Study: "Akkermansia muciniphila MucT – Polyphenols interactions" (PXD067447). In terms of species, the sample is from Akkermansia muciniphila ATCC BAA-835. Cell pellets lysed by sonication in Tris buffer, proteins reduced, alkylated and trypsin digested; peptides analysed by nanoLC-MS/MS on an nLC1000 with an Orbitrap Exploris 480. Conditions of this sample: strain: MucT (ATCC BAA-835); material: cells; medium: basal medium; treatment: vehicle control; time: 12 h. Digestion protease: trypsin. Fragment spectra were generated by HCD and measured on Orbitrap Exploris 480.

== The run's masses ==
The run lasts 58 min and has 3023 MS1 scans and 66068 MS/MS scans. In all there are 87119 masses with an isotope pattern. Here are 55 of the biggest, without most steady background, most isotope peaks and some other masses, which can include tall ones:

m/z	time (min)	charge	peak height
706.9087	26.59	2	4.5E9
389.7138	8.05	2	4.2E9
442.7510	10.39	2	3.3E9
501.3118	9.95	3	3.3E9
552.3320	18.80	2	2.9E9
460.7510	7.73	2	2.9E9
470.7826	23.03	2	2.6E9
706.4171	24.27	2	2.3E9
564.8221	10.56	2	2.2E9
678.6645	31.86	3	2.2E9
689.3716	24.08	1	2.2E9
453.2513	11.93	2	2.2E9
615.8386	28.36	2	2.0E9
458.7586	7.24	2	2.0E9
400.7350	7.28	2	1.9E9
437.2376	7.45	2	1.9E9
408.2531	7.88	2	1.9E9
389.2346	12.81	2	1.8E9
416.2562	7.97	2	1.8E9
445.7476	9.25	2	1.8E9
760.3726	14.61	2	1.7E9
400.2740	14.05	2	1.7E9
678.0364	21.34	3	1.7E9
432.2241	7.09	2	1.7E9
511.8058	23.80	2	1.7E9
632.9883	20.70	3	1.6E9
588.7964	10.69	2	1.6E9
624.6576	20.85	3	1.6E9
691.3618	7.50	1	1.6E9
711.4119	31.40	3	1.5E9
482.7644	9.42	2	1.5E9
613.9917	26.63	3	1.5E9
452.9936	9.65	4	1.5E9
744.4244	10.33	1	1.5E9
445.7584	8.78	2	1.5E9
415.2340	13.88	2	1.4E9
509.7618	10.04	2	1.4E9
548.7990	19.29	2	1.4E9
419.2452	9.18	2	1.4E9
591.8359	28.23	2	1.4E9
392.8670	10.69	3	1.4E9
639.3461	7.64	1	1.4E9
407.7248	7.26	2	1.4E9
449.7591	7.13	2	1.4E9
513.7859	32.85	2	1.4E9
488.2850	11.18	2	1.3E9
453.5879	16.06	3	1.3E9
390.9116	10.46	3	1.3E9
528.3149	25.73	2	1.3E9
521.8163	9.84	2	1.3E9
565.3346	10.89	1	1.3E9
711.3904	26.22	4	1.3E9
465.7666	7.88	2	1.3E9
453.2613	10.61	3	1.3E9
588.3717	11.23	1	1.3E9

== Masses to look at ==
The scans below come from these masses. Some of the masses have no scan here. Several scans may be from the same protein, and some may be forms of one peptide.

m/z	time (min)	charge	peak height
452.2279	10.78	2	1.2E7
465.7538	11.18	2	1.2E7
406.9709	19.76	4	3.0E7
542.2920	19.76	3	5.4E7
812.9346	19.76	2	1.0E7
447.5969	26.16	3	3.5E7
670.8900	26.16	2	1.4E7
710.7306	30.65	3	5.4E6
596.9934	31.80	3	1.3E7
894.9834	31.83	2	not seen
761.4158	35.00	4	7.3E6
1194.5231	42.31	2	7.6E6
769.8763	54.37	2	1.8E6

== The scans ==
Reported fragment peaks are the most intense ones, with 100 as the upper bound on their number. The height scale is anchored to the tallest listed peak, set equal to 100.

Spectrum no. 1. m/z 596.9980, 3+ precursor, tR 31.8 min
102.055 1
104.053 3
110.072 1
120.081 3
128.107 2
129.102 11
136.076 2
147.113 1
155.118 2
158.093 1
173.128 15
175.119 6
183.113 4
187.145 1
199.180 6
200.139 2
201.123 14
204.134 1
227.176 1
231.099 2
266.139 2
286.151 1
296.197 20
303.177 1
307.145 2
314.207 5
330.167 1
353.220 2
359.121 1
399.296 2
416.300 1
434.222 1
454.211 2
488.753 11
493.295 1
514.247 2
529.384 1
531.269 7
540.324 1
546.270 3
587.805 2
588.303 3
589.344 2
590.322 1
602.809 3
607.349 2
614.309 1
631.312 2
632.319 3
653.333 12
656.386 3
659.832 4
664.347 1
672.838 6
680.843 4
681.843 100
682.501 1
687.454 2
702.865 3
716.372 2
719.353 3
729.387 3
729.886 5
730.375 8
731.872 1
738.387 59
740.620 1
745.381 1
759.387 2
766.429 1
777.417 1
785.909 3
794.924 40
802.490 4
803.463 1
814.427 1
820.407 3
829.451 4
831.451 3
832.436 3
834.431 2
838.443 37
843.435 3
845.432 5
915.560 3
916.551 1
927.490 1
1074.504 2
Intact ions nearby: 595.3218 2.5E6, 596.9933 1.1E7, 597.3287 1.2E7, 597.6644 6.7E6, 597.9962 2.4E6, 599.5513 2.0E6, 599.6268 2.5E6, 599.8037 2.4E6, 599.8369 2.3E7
Proposed peptides:
  LSLLGTLDRTSTPMGAR, probability 0.90
Marked peaks: 681.843 is y13(2+); 738.387 is y14(2+); 794.924 is y15(2+); 838.443 is y16(2+); 296.197 is b3-H2O; 173.128 is a2; 201.123 is b2; 653.333 is y12(2+); 488.753 is y9(2+); 531.269 is y5; 672.838 is y13-H2O(2+); 199.180 is LL-CO internal; 175.119 is y1; 729.886 is y14-H2O(2+) isotope; 314.207 is b3; 183.113 is b2-H2O; 602.809 is y11(2+); 104.053 is immonium M; 729.387 is y14-H2O(2+); 820.407 is y8; 719.353 is y7; 546.270 is y10(2+); 632.319 is y6; 266.139 is y5(2+); 514.247 is y5-NH3; 1074.504 is y10-NH3; 227.176 is LL internal; 158.093 is y1-NH3; 286.151 is y3-NH3; 434.222 is y4; 330.167 is TLD internal; 303.177 is y3; 614.309 is y6-H2O

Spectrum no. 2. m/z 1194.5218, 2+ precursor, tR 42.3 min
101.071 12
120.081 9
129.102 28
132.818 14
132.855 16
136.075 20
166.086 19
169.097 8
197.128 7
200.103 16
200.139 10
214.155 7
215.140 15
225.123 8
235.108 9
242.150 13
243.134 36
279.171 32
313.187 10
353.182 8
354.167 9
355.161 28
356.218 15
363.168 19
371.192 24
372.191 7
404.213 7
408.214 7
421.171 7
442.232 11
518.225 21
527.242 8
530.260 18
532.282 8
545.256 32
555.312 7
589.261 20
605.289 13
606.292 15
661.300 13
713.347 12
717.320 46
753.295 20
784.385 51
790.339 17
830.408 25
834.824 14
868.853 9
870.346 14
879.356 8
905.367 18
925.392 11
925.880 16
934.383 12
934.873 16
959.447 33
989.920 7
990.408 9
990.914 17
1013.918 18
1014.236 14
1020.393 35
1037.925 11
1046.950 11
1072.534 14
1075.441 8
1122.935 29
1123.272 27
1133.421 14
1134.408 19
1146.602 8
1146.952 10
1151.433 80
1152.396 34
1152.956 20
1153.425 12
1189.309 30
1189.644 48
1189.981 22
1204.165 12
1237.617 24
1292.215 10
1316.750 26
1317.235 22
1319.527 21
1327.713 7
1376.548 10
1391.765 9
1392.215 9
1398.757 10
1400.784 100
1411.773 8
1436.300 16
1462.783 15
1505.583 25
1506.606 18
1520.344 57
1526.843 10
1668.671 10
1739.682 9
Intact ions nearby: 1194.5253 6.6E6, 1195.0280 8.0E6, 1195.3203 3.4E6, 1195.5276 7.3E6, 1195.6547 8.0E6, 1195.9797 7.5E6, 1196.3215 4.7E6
Proposed peptides:
  AKNTDMEDDMPAGEYAQLELF, probability 0.99
Marked peaks: 1151.433 is b10; 1020.393 is b9; 279.171 is y2; 355.161 is PAGE internal; 1505.583 is b14; 1237.617 is y11; 371.192 is QLE internal; 518.225 is PAGEY internal; 1319.527 is b12; 136.075 is immonium Y; 753.295 is b14(2+); 589.261 is PAGEYA internal; 1134.408 is b10-NH3; 363.168 is YAQ internal; 166.086 is y1; 530.260 is b5; 905.367 is b8; 790.339 is b7; 990.914 is b18(2+); 356.218 is LEL internal; 870.346 is b16(2+); 1133.421 is b10-H2O; 834.824 is b15(2+); 661.300 is b6; 101.071 is immonium Q; 934.383 is b17(2+); 442.232 is AQLE internal; 313.187 is AQL internal; 1376.548 is b13; 200.139 is b2; 1668.671 is b15; 1739.682 is b16; 120.081 is immonium F; 353.182 is QLE-H2O internal; 421.171 is AGEY internal; 408.214 is y3
Probably co-isolated: KSEEAPAAPAPKPDDVVLLEQIRDILQKQADAK, charge 3, m/z 1195.32; its peaks: 404.213 is y4; 545.256 is b5; 713.347 is b7; 784.385 is b8

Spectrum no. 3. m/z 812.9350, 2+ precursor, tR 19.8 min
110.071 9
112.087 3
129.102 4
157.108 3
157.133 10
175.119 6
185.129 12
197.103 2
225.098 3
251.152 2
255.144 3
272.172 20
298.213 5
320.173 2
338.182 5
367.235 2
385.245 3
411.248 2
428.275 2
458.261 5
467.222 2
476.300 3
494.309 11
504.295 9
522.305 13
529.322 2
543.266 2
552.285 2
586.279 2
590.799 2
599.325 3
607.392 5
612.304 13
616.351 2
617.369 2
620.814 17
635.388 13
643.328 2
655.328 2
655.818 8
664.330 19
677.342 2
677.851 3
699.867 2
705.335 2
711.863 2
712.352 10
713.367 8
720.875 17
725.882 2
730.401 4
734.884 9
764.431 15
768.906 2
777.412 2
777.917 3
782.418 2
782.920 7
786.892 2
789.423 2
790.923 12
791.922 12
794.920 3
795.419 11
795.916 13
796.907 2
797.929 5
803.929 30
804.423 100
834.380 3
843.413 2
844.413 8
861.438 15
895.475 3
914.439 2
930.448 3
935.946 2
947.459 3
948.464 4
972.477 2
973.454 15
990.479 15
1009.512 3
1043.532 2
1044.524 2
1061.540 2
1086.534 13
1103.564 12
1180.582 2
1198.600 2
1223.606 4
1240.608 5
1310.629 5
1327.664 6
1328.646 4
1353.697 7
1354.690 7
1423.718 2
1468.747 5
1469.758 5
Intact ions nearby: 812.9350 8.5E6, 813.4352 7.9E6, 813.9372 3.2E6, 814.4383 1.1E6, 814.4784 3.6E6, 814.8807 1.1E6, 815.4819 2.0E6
Proposed peptides:
  AILSHLEMNSTRPR, probability 0.99
Marked peaks: 804.423 is p-NH3(2+); 803.929 is p-H2O(2+); 272.172 is y2; 664.330 is y11(2+); 620.814 is y10(2+); 720.875 is y12(2+); 764.431 is b7; 861.438 is y7; 973.454 is y8-NH3; 990.479 is y8; 635.388 is b6; 522.305 is b5; 1086.534 is y9-NH3; 612.304 is y10-NH3(2+); 185.129 is b2; 1103.564 is y9; 494.309 is a5; 712.352 is y12-NH3(2+); 157.133 is a2; 110.071 is immonium H; 504.295 is b5-H2O; 655.818 is y11-NH3(2+); 713.367 is y6-NH3; 844.413 is y7-NH3; 1354.690 is b12 isotope; 1353.697 is b12; 175.119 is y1; 1327.664 is y11; 338.182 is LSH internal; 1310.629 is y11-NH3; 298.213 is b3; 607.392 is a6; 730.401 is y6; 1223.606 is y10-NH3; 112.087 is immonium R-NH3; 157.108 is y1-H2O; 255.144 is y2-NH3; 225.098 is SH internal; 599.325 is y5-NH3; 895.475 is b8; 385.245 is b4; 1009.512 is b9; 777.917 is y13(2+) isotope; 616.351 is y5; 711.863 is y12-H2O(2+); 777.412 is y13(2+); 428.275 is y3; 972.477 is y8-H2O; 655.328 is y11-H2O(2+); 467.222 is SHLE internal; 320.173 is LSH-H2O internal; 529.322 is y4; 367.235 is b4-H2O; 251.152 is HL internal; 725.882 is b13(2+); 411.248 is y3-NH3; 1423.718 is y12-NH3; 197.103 is SH-CO internal; 552.285 is y9(2+); 768.906 is y13-NH3(2+)

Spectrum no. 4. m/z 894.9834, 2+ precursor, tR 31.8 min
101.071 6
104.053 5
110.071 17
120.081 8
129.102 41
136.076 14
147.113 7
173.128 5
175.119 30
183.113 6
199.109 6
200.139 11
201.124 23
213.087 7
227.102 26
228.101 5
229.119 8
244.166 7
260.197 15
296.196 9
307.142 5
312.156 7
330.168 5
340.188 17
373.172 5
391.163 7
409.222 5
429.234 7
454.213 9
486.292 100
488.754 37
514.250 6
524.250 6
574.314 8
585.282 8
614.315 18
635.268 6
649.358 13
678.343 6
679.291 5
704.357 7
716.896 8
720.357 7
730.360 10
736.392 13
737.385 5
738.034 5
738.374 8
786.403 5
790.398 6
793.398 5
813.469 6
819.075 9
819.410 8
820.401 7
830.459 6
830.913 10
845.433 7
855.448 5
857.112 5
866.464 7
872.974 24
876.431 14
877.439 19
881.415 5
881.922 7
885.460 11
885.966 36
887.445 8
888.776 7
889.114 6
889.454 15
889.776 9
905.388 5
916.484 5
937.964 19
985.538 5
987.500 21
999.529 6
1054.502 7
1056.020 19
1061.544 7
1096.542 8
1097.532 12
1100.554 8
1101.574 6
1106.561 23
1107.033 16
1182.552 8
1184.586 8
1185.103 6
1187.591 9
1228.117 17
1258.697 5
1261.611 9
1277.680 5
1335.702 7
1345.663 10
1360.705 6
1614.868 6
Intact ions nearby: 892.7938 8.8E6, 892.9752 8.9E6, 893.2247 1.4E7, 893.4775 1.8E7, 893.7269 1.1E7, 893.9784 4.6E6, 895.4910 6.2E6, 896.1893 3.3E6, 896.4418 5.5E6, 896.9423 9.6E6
The same neutral mass as scan 1, in a different charge state and at about the same time. Shared peaks include that scan's b2, y1, y8, y9(2+) and y14(2+).
Proposed peptides:
  LSLLGTLDRTSTPMGAR, probability 0.90
Marked peaks: 488.754 is y9(2+); 885.966 is p-H2O(2+); 175.119 is y1; 201.124 is b2; 614.315 is y6-H2O; 1345.663 is y13-NH3; 296.196 is b3-H2O; 1187.591 is y11-NH3; 738.374 is y14(2+); 312.156 is TLD-H2O internal; 820.401 is y8; 183.113 is b2-H2O; 813.469 is b8; 1614.868 is b16; 514.250 is y5-NH3; 1258.697 is b12; 786.403 is y15-NH3(2+); 104.053 is immonium M; 330.168 is TLD internal; 173.128 is a2

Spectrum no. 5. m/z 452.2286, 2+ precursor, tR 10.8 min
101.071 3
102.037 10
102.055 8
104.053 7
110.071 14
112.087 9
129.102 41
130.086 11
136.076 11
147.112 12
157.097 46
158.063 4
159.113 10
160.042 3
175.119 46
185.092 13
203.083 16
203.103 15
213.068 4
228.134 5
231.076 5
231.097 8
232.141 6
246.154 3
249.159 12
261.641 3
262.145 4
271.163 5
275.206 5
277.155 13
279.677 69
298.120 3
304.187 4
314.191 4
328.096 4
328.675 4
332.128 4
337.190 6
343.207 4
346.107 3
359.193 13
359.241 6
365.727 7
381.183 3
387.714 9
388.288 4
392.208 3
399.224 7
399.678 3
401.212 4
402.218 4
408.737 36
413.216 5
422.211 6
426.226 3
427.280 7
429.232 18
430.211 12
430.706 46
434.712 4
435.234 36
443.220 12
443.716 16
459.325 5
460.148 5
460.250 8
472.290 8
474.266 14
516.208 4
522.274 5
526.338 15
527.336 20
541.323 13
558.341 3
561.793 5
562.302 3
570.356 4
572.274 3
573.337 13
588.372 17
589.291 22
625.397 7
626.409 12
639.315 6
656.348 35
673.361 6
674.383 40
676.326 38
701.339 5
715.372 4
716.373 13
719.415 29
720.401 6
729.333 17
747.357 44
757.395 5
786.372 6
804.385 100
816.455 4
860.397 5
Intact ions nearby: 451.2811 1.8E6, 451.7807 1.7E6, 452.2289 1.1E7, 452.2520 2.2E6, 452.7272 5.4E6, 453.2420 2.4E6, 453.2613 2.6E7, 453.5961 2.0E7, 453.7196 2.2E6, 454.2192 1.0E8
Proposed peptides:
  VGASDDLAR, probability 0.90
Marked peaks: 804.385 is y8; 157.097 is b2; 175.119 is y1; 747.357 is y7; 129.102 is a2; 676.326 is y6; 589.291 is y5; 729.333 is b8; 443.716 is p-NH3(2+); 474.266 is y4; 443.220 is p-H2O(2+); 112.087 is immonium R-NH3; 359.241 is y3; 786.372 is y8-H2O; 228.134 is b3; 246.154 is y2; 572.274 is y5-NH3

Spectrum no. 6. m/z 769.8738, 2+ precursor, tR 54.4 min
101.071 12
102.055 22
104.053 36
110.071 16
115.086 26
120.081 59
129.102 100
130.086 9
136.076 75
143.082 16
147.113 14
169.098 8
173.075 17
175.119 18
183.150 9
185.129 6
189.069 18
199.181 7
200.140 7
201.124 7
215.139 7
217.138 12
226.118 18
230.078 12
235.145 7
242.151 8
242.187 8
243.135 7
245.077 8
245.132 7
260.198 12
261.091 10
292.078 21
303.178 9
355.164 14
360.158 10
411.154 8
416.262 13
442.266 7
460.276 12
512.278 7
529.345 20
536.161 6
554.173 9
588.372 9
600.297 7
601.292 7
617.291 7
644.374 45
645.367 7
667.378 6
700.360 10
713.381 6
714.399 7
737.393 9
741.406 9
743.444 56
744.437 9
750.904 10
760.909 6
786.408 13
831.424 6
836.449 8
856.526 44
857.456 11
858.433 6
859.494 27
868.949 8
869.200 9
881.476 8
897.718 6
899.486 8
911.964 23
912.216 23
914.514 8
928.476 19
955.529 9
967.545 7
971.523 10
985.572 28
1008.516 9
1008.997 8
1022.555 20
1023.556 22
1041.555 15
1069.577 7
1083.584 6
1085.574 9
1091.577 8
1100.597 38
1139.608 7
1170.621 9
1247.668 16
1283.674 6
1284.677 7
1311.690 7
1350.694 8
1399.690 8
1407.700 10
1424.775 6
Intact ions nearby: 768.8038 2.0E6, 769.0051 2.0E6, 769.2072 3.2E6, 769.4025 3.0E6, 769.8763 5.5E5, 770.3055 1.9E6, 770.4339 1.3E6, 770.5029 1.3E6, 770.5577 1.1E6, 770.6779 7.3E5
Proposed peptides:
  MGCFDELVDLLQR, probability 0.99
Marked peaks: 120.081 is immonium F; 743.444 is y6; 644.374 is y5; 856.526 is y7; 1100.597 is y9; 104.053 is immonium M; 985.572 is y8; 102.055 is immonium E; 292.078 is b3; 529.345 is y4; 189.069 is b2; 175.119 is y1; 1247.668 is y10; 416.262 is y3; 101.071 is immonium Q; 1407.700 is y12; 303.178 is y2; 554.173 is b5; 536.161 is b5-H2O
Probably co-isolated: AATDEAKVAALMEVLKLAPQEYVDNFYGDVKAEIK, charge 5, m/z 768.80; its peaks: 143.082 is b2; 147.113 is y1; 260.198 is y2; 460.276 is y4; 588.372 is y5; 859.494 is y8; 928.476 is b10; 1022.555 is y9; 1041.555 is b11; 1283.674 is y11

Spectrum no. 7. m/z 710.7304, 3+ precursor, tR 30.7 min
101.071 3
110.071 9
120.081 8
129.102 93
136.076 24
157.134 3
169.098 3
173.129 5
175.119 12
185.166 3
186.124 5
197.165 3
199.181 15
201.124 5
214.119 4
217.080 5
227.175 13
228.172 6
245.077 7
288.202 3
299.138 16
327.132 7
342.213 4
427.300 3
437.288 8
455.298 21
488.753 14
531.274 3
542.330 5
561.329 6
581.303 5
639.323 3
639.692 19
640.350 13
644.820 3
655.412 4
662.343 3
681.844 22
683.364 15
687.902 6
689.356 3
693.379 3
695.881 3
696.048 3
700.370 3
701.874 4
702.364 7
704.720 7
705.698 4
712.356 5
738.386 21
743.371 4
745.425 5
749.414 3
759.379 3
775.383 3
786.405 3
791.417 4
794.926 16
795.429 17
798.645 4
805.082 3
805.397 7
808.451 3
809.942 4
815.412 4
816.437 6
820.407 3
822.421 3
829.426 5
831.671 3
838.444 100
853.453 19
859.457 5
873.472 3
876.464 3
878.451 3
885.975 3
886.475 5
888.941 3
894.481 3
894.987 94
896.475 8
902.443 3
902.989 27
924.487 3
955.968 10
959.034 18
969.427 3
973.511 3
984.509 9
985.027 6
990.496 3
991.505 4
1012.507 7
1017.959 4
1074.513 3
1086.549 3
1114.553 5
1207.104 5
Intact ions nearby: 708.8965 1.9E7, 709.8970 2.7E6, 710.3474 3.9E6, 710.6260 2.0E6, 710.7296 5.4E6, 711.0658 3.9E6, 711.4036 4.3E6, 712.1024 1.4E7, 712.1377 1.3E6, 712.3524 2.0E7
Against scan 1, the neutral mass is about 341.20 Da heavier. Recurring here: scan 1's y1, y5, y9(2+), y13(2+), y14(2+), y15(2+) and y16(2+). Moved by the same mass: that scan's b2 to 542.330 (b6 here), b3 to 655.412 (b7 here).
Proposed peptides:
  GGVKLSLLGTLDRTSTPMGAR, probability 0.99
Marked peaks: 838.444 is y16(2+); 894.987 is y17(2+); 681.844 is y13(2+); 738.386 is y14(2+); 455.298 is b5; 639.692 is y18(3+); 959.034 is y18(2+); 795.429 is y15(2+) isotope; 794.926 is y15(2+); 199.181 is LL-CO internal; 488.753 is y9(2+); 227.175 is LL internal; 175.119 is y1; 437.288 is b5-H2O; 704.720 is p-H2O(3+); 228.172 is VK internal; 201.124 is LS internal; 542.330 is b6; 186.124 is a3; 886.475 is y17-NH3(2+); 173.129 is LS-CO internal; 655.412 is b7; 214.119 is b3; 342.213 is b4; 427.300 is a5; 885.975 is y17-H2O(2+); 531.274 is y5; 644.820 is y12-NH3(2+)

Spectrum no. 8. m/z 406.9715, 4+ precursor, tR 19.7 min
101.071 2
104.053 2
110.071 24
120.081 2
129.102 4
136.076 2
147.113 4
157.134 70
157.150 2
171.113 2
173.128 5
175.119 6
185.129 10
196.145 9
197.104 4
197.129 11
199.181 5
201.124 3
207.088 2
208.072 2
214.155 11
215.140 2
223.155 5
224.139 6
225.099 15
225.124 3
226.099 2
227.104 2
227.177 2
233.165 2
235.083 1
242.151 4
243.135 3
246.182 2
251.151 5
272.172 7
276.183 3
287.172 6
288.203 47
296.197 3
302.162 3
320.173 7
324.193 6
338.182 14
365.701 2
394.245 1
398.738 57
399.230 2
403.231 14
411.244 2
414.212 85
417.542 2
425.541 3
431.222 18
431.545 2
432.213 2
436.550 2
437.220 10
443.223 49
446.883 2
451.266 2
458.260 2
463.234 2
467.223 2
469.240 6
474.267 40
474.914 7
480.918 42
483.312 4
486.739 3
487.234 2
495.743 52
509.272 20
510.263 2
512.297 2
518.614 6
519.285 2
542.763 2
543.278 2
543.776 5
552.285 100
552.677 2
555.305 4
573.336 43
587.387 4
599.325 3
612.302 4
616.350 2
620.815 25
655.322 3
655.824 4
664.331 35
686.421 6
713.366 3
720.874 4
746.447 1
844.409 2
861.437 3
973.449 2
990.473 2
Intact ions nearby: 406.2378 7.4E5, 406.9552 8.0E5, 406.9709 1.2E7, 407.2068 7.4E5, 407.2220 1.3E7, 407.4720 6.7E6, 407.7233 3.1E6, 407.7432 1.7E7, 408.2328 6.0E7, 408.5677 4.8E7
Same neutral mass as scan 3, in a different charge state and at about the same time. Shared peaks include that scan's y2, y5, y7, y8, y9(2+), y10(2+), y11(2+) and y12(2+).
Proposed peptides:
  AILSHLEMNSTRPR, probability 0.99
Marked peaks: 552.285 is y9(2+); 414.212 is y10(3+); 157.134 is a2; 495.743 is y8(2+); 443.223 is y11(3+); 480.918 is y12(3+); 664.331 is y11(2+); 620.815 is y10(2+); 110.071 is immonium H; 431.222 is y7(2+); 225.099 is SH internal; 338.182 is LSH internal; 185.129 is b2; 272.172 is y2; 320.173 is LSH-H2O internal; 175.119 is y1; 518.614 is y13(3+); 173.128 is LS-CO internal; 543.776 is y9-NH3(2+); 199.181 is IL-CO internal; 223.155 is HL-CO internal; 251.151 is HL internal; 655.824 is y11-NH3(2+); 612.302 is y10-NH3(2+); 197.104 is SH-CO internal; 720.874 is y12(2+); 655.322 is y11-H2O(2+); 713.366 is y6-NH3; 486.739 is y8-H2O(2+); 861.437 is y7; 225.124 is LE-H2O internal; 201.124 is LS internal; 599.325 is y5-NH3; 243.135 is LE internal; 227.177 is IL internal; 487.234 is y8-NH3(2+); 104.053 is immonium M; 512.297 is y4-NH3; 844.409 is y7-NH3; 207.088 is SH-H2O internal; 411.244 is y3-NH3; 990.473 is y8; 973.449 is y8-NH3; 365.701 is y6(2+); 451.266 is ILSH internal; 543.278 is y9-H2O(2+); 467.223 is SHLE internal; 215.140 is LE-CO internal; 616.350 is y5
Probably co-isolated: QLVADLR, charge 2, m/z 407.74; its peaks: 242.151 is b2; 288.203 is y2; 403.231 is y3; 474.267 is y4; 573.336 is y5; 686.421 is y6

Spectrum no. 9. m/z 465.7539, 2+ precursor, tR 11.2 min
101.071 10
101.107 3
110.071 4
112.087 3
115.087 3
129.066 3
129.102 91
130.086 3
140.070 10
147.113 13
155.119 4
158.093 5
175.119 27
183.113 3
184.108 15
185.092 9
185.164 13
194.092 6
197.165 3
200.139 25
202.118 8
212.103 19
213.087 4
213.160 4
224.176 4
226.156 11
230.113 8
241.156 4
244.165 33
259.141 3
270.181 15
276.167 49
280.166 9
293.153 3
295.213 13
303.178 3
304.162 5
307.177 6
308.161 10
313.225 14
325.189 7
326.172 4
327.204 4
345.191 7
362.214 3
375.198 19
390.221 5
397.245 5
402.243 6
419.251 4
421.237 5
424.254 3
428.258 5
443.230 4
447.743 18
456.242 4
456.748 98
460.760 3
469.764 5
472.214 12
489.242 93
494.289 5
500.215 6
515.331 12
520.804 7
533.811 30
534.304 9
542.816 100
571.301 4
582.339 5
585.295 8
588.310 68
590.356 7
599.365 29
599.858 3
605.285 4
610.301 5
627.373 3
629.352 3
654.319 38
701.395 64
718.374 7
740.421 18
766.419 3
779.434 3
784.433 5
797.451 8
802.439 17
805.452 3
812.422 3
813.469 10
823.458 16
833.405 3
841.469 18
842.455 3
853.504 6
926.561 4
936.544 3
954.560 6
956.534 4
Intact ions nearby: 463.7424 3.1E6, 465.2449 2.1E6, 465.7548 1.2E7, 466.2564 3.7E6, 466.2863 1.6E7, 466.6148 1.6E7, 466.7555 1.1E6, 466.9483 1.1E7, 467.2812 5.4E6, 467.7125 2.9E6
Proposed peptides:
  QTLVNAER, probability 0.99
Marked peaks: 456.748 is p-H2O(2+); 489.242 is y4; 588.310 is y5; 701.395 is y6; 175.119 is y1; 212.103 is b2-H2O; 375.198 is y3; 802.439 is y7; 472.214 is y4-NH3; 101.071 is a1; 230.113 is b2; 202.118 is a2; 325.189 is b3-H2O; 304.162 is y2; 784.433 is y7-H2O; 158.093 is y1-NH3; 327.204 is LVN internal; 326.172 is b3-NH3; 213.087 is b2-NH3; 424.254 is b4-H2O; 112.087 is immonium R-NH3

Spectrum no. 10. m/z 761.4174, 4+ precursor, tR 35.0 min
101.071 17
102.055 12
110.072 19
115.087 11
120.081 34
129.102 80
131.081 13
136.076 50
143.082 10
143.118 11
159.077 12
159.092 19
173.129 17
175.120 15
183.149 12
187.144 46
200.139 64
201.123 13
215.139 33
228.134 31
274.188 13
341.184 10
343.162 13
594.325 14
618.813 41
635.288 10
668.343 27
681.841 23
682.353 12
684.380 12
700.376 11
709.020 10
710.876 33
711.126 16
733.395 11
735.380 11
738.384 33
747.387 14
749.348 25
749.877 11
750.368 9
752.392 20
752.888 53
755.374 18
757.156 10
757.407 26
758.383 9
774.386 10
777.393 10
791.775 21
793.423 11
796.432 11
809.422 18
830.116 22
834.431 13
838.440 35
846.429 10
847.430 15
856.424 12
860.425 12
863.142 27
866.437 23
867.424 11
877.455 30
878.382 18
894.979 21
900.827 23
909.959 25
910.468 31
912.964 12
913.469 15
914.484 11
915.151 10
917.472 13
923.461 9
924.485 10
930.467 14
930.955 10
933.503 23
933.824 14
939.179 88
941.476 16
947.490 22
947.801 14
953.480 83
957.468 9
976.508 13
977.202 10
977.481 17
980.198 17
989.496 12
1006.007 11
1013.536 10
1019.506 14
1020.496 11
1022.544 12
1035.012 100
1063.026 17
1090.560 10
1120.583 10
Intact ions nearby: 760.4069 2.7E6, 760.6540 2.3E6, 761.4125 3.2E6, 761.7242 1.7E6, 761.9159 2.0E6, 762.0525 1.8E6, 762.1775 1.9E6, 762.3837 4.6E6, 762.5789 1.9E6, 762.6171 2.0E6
Against scan 7, this peptide measures about 912.47 Da heavier. Recurring here: that scan's y1, y13(2+), y14(2+), y16(2+) and y17(2+).
Proposed peptides:
  NLDLVDSRGGVKLSLLGTLDRTSTPMGAR, probability 0.90
Marked peaks: 939.179 is y27(3+); 953.480 is b9-NH3; 200.139 is a2; 838.440 is y16(2+); 738.384 is y14(2+); 228.134 is b2; 863.142 is y25(3+); 757.407 is p-NH3(4+) isotope; 681.841 is y13(2+); 900.827 is y26(3+); 830.116 is y24(3+); 791.775 is y23(3+); 894.979 is y17(2+); 175.120 is y1; 913.469 is b8; 976.508 is y9; 343.162 is b3; 684.380 is b13(2+); 757.156 is p-NH3(4+)

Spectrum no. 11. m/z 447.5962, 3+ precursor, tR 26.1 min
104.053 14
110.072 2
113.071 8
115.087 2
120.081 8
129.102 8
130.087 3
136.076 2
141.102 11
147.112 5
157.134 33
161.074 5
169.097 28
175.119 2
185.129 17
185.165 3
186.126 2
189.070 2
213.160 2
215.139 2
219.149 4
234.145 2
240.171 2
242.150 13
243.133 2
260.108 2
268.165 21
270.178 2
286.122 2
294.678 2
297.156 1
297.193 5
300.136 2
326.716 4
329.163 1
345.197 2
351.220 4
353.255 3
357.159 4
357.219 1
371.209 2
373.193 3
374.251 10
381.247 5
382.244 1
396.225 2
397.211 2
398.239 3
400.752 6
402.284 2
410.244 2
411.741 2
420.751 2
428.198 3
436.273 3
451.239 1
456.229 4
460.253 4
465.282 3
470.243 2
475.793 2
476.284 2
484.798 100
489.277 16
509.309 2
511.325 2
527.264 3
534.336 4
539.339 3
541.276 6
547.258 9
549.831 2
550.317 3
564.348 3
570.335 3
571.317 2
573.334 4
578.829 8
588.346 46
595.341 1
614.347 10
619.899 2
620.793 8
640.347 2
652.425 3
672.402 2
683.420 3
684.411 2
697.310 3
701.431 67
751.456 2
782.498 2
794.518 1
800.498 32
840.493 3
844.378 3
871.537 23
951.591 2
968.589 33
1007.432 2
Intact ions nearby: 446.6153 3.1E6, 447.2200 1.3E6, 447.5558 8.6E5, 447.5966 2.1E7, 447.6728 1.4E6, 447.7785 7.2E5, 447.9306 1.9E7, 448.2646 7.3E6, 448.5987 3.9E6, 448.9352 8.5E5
Proposed peptides:
  LAGMPAVIVDRAK, probability 0.99
Marked peaks: 484.798 is y9(2+); 701.431 is y6; 588.346 is y5; 968.589 is y9; 157.134 is a2; 800.498 is y7; 169.097 is PA internal; 871.537 is y8; 268.165 is PAV internal; 185.129 is b2; 489.277 is y4; 104.053 is immonium M; 242.150 is b3; 141.102 is PA-CO internal; 614.347 is y12(2+); 374.251 is y3; 578.829 is y11(2+); 129.102 is y1-H2O; 400.752 is y7(2+); 541.276 is b6; 161.074 is GM-CO internal; 381.247 is PAVI internal; 147.112 is y1; 351.220 is y6(2+); 357.159 is AGMP internal; 185.165 is VI-CO internal; 436.273 is y8(2+); 130.087 is y1-NH3; 550.317 is y10(2+); 570.335 is y5-H2O; 373.193 is b4; 683.420 is y6-H2O; 189.070 is GM internal; 640.347 is b7; 294.678 is y5(2+); 571.317 is y5-NH3; 345.197 is a4; 286.122 is GMP internal; 260.108 is AGM internal; 475.793 is y9-H2O(2+); 300.136 is MPA internal; 476.284 is y9-NH3(2+); 470.243 is b5; 213.160 is VI internal; 595.341 is PAVIVD internal

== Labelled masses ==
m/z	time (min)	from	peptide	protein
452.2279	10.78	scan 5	VGASDDLAR	mutS
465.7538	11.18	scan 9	QTLVNAER	mutS
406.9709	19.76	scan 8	AILSHLEMNSTRPR	mutS
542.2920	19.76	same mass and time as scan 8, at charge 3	AILSHLEMNSTRPR	mutS
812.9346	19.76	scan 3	AILSHLEMNSTRPR	mutS
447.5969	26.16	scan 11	LAGMPAVIVDRAK	mutS
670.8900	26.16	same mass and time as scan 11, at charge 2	LAGMPAVIVDRAK	mutS
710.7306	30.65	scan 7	GGVKLSLLGTLDRTSTPMGAR	mutS
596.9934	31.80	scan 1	LSLLGTLDRTSTPMGAR	mutS
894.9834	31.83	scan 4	LSLLGTLDRTSTPMGAR	mutS
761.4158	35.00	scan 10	NLDLVDSRGGVKLSLLGTLDRTSTPMGAR	mutS
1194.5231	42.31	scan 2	AKNTDMEDDMPAGEYAQLELF	mutS
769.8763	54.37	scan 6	MGCFDELVDLLQR	mutS

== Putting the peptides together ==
- Scans 1, 2, 3, 4, 5, 6, 7, 8, 9, 10 and 11: 9 peptides of DNA mismatch repair protein MutS (mutS, B2UMX9). These scans cover residues 257-285, 382-394, 478-485, 644-652, 765-791 and 803-823 of its 823 residues.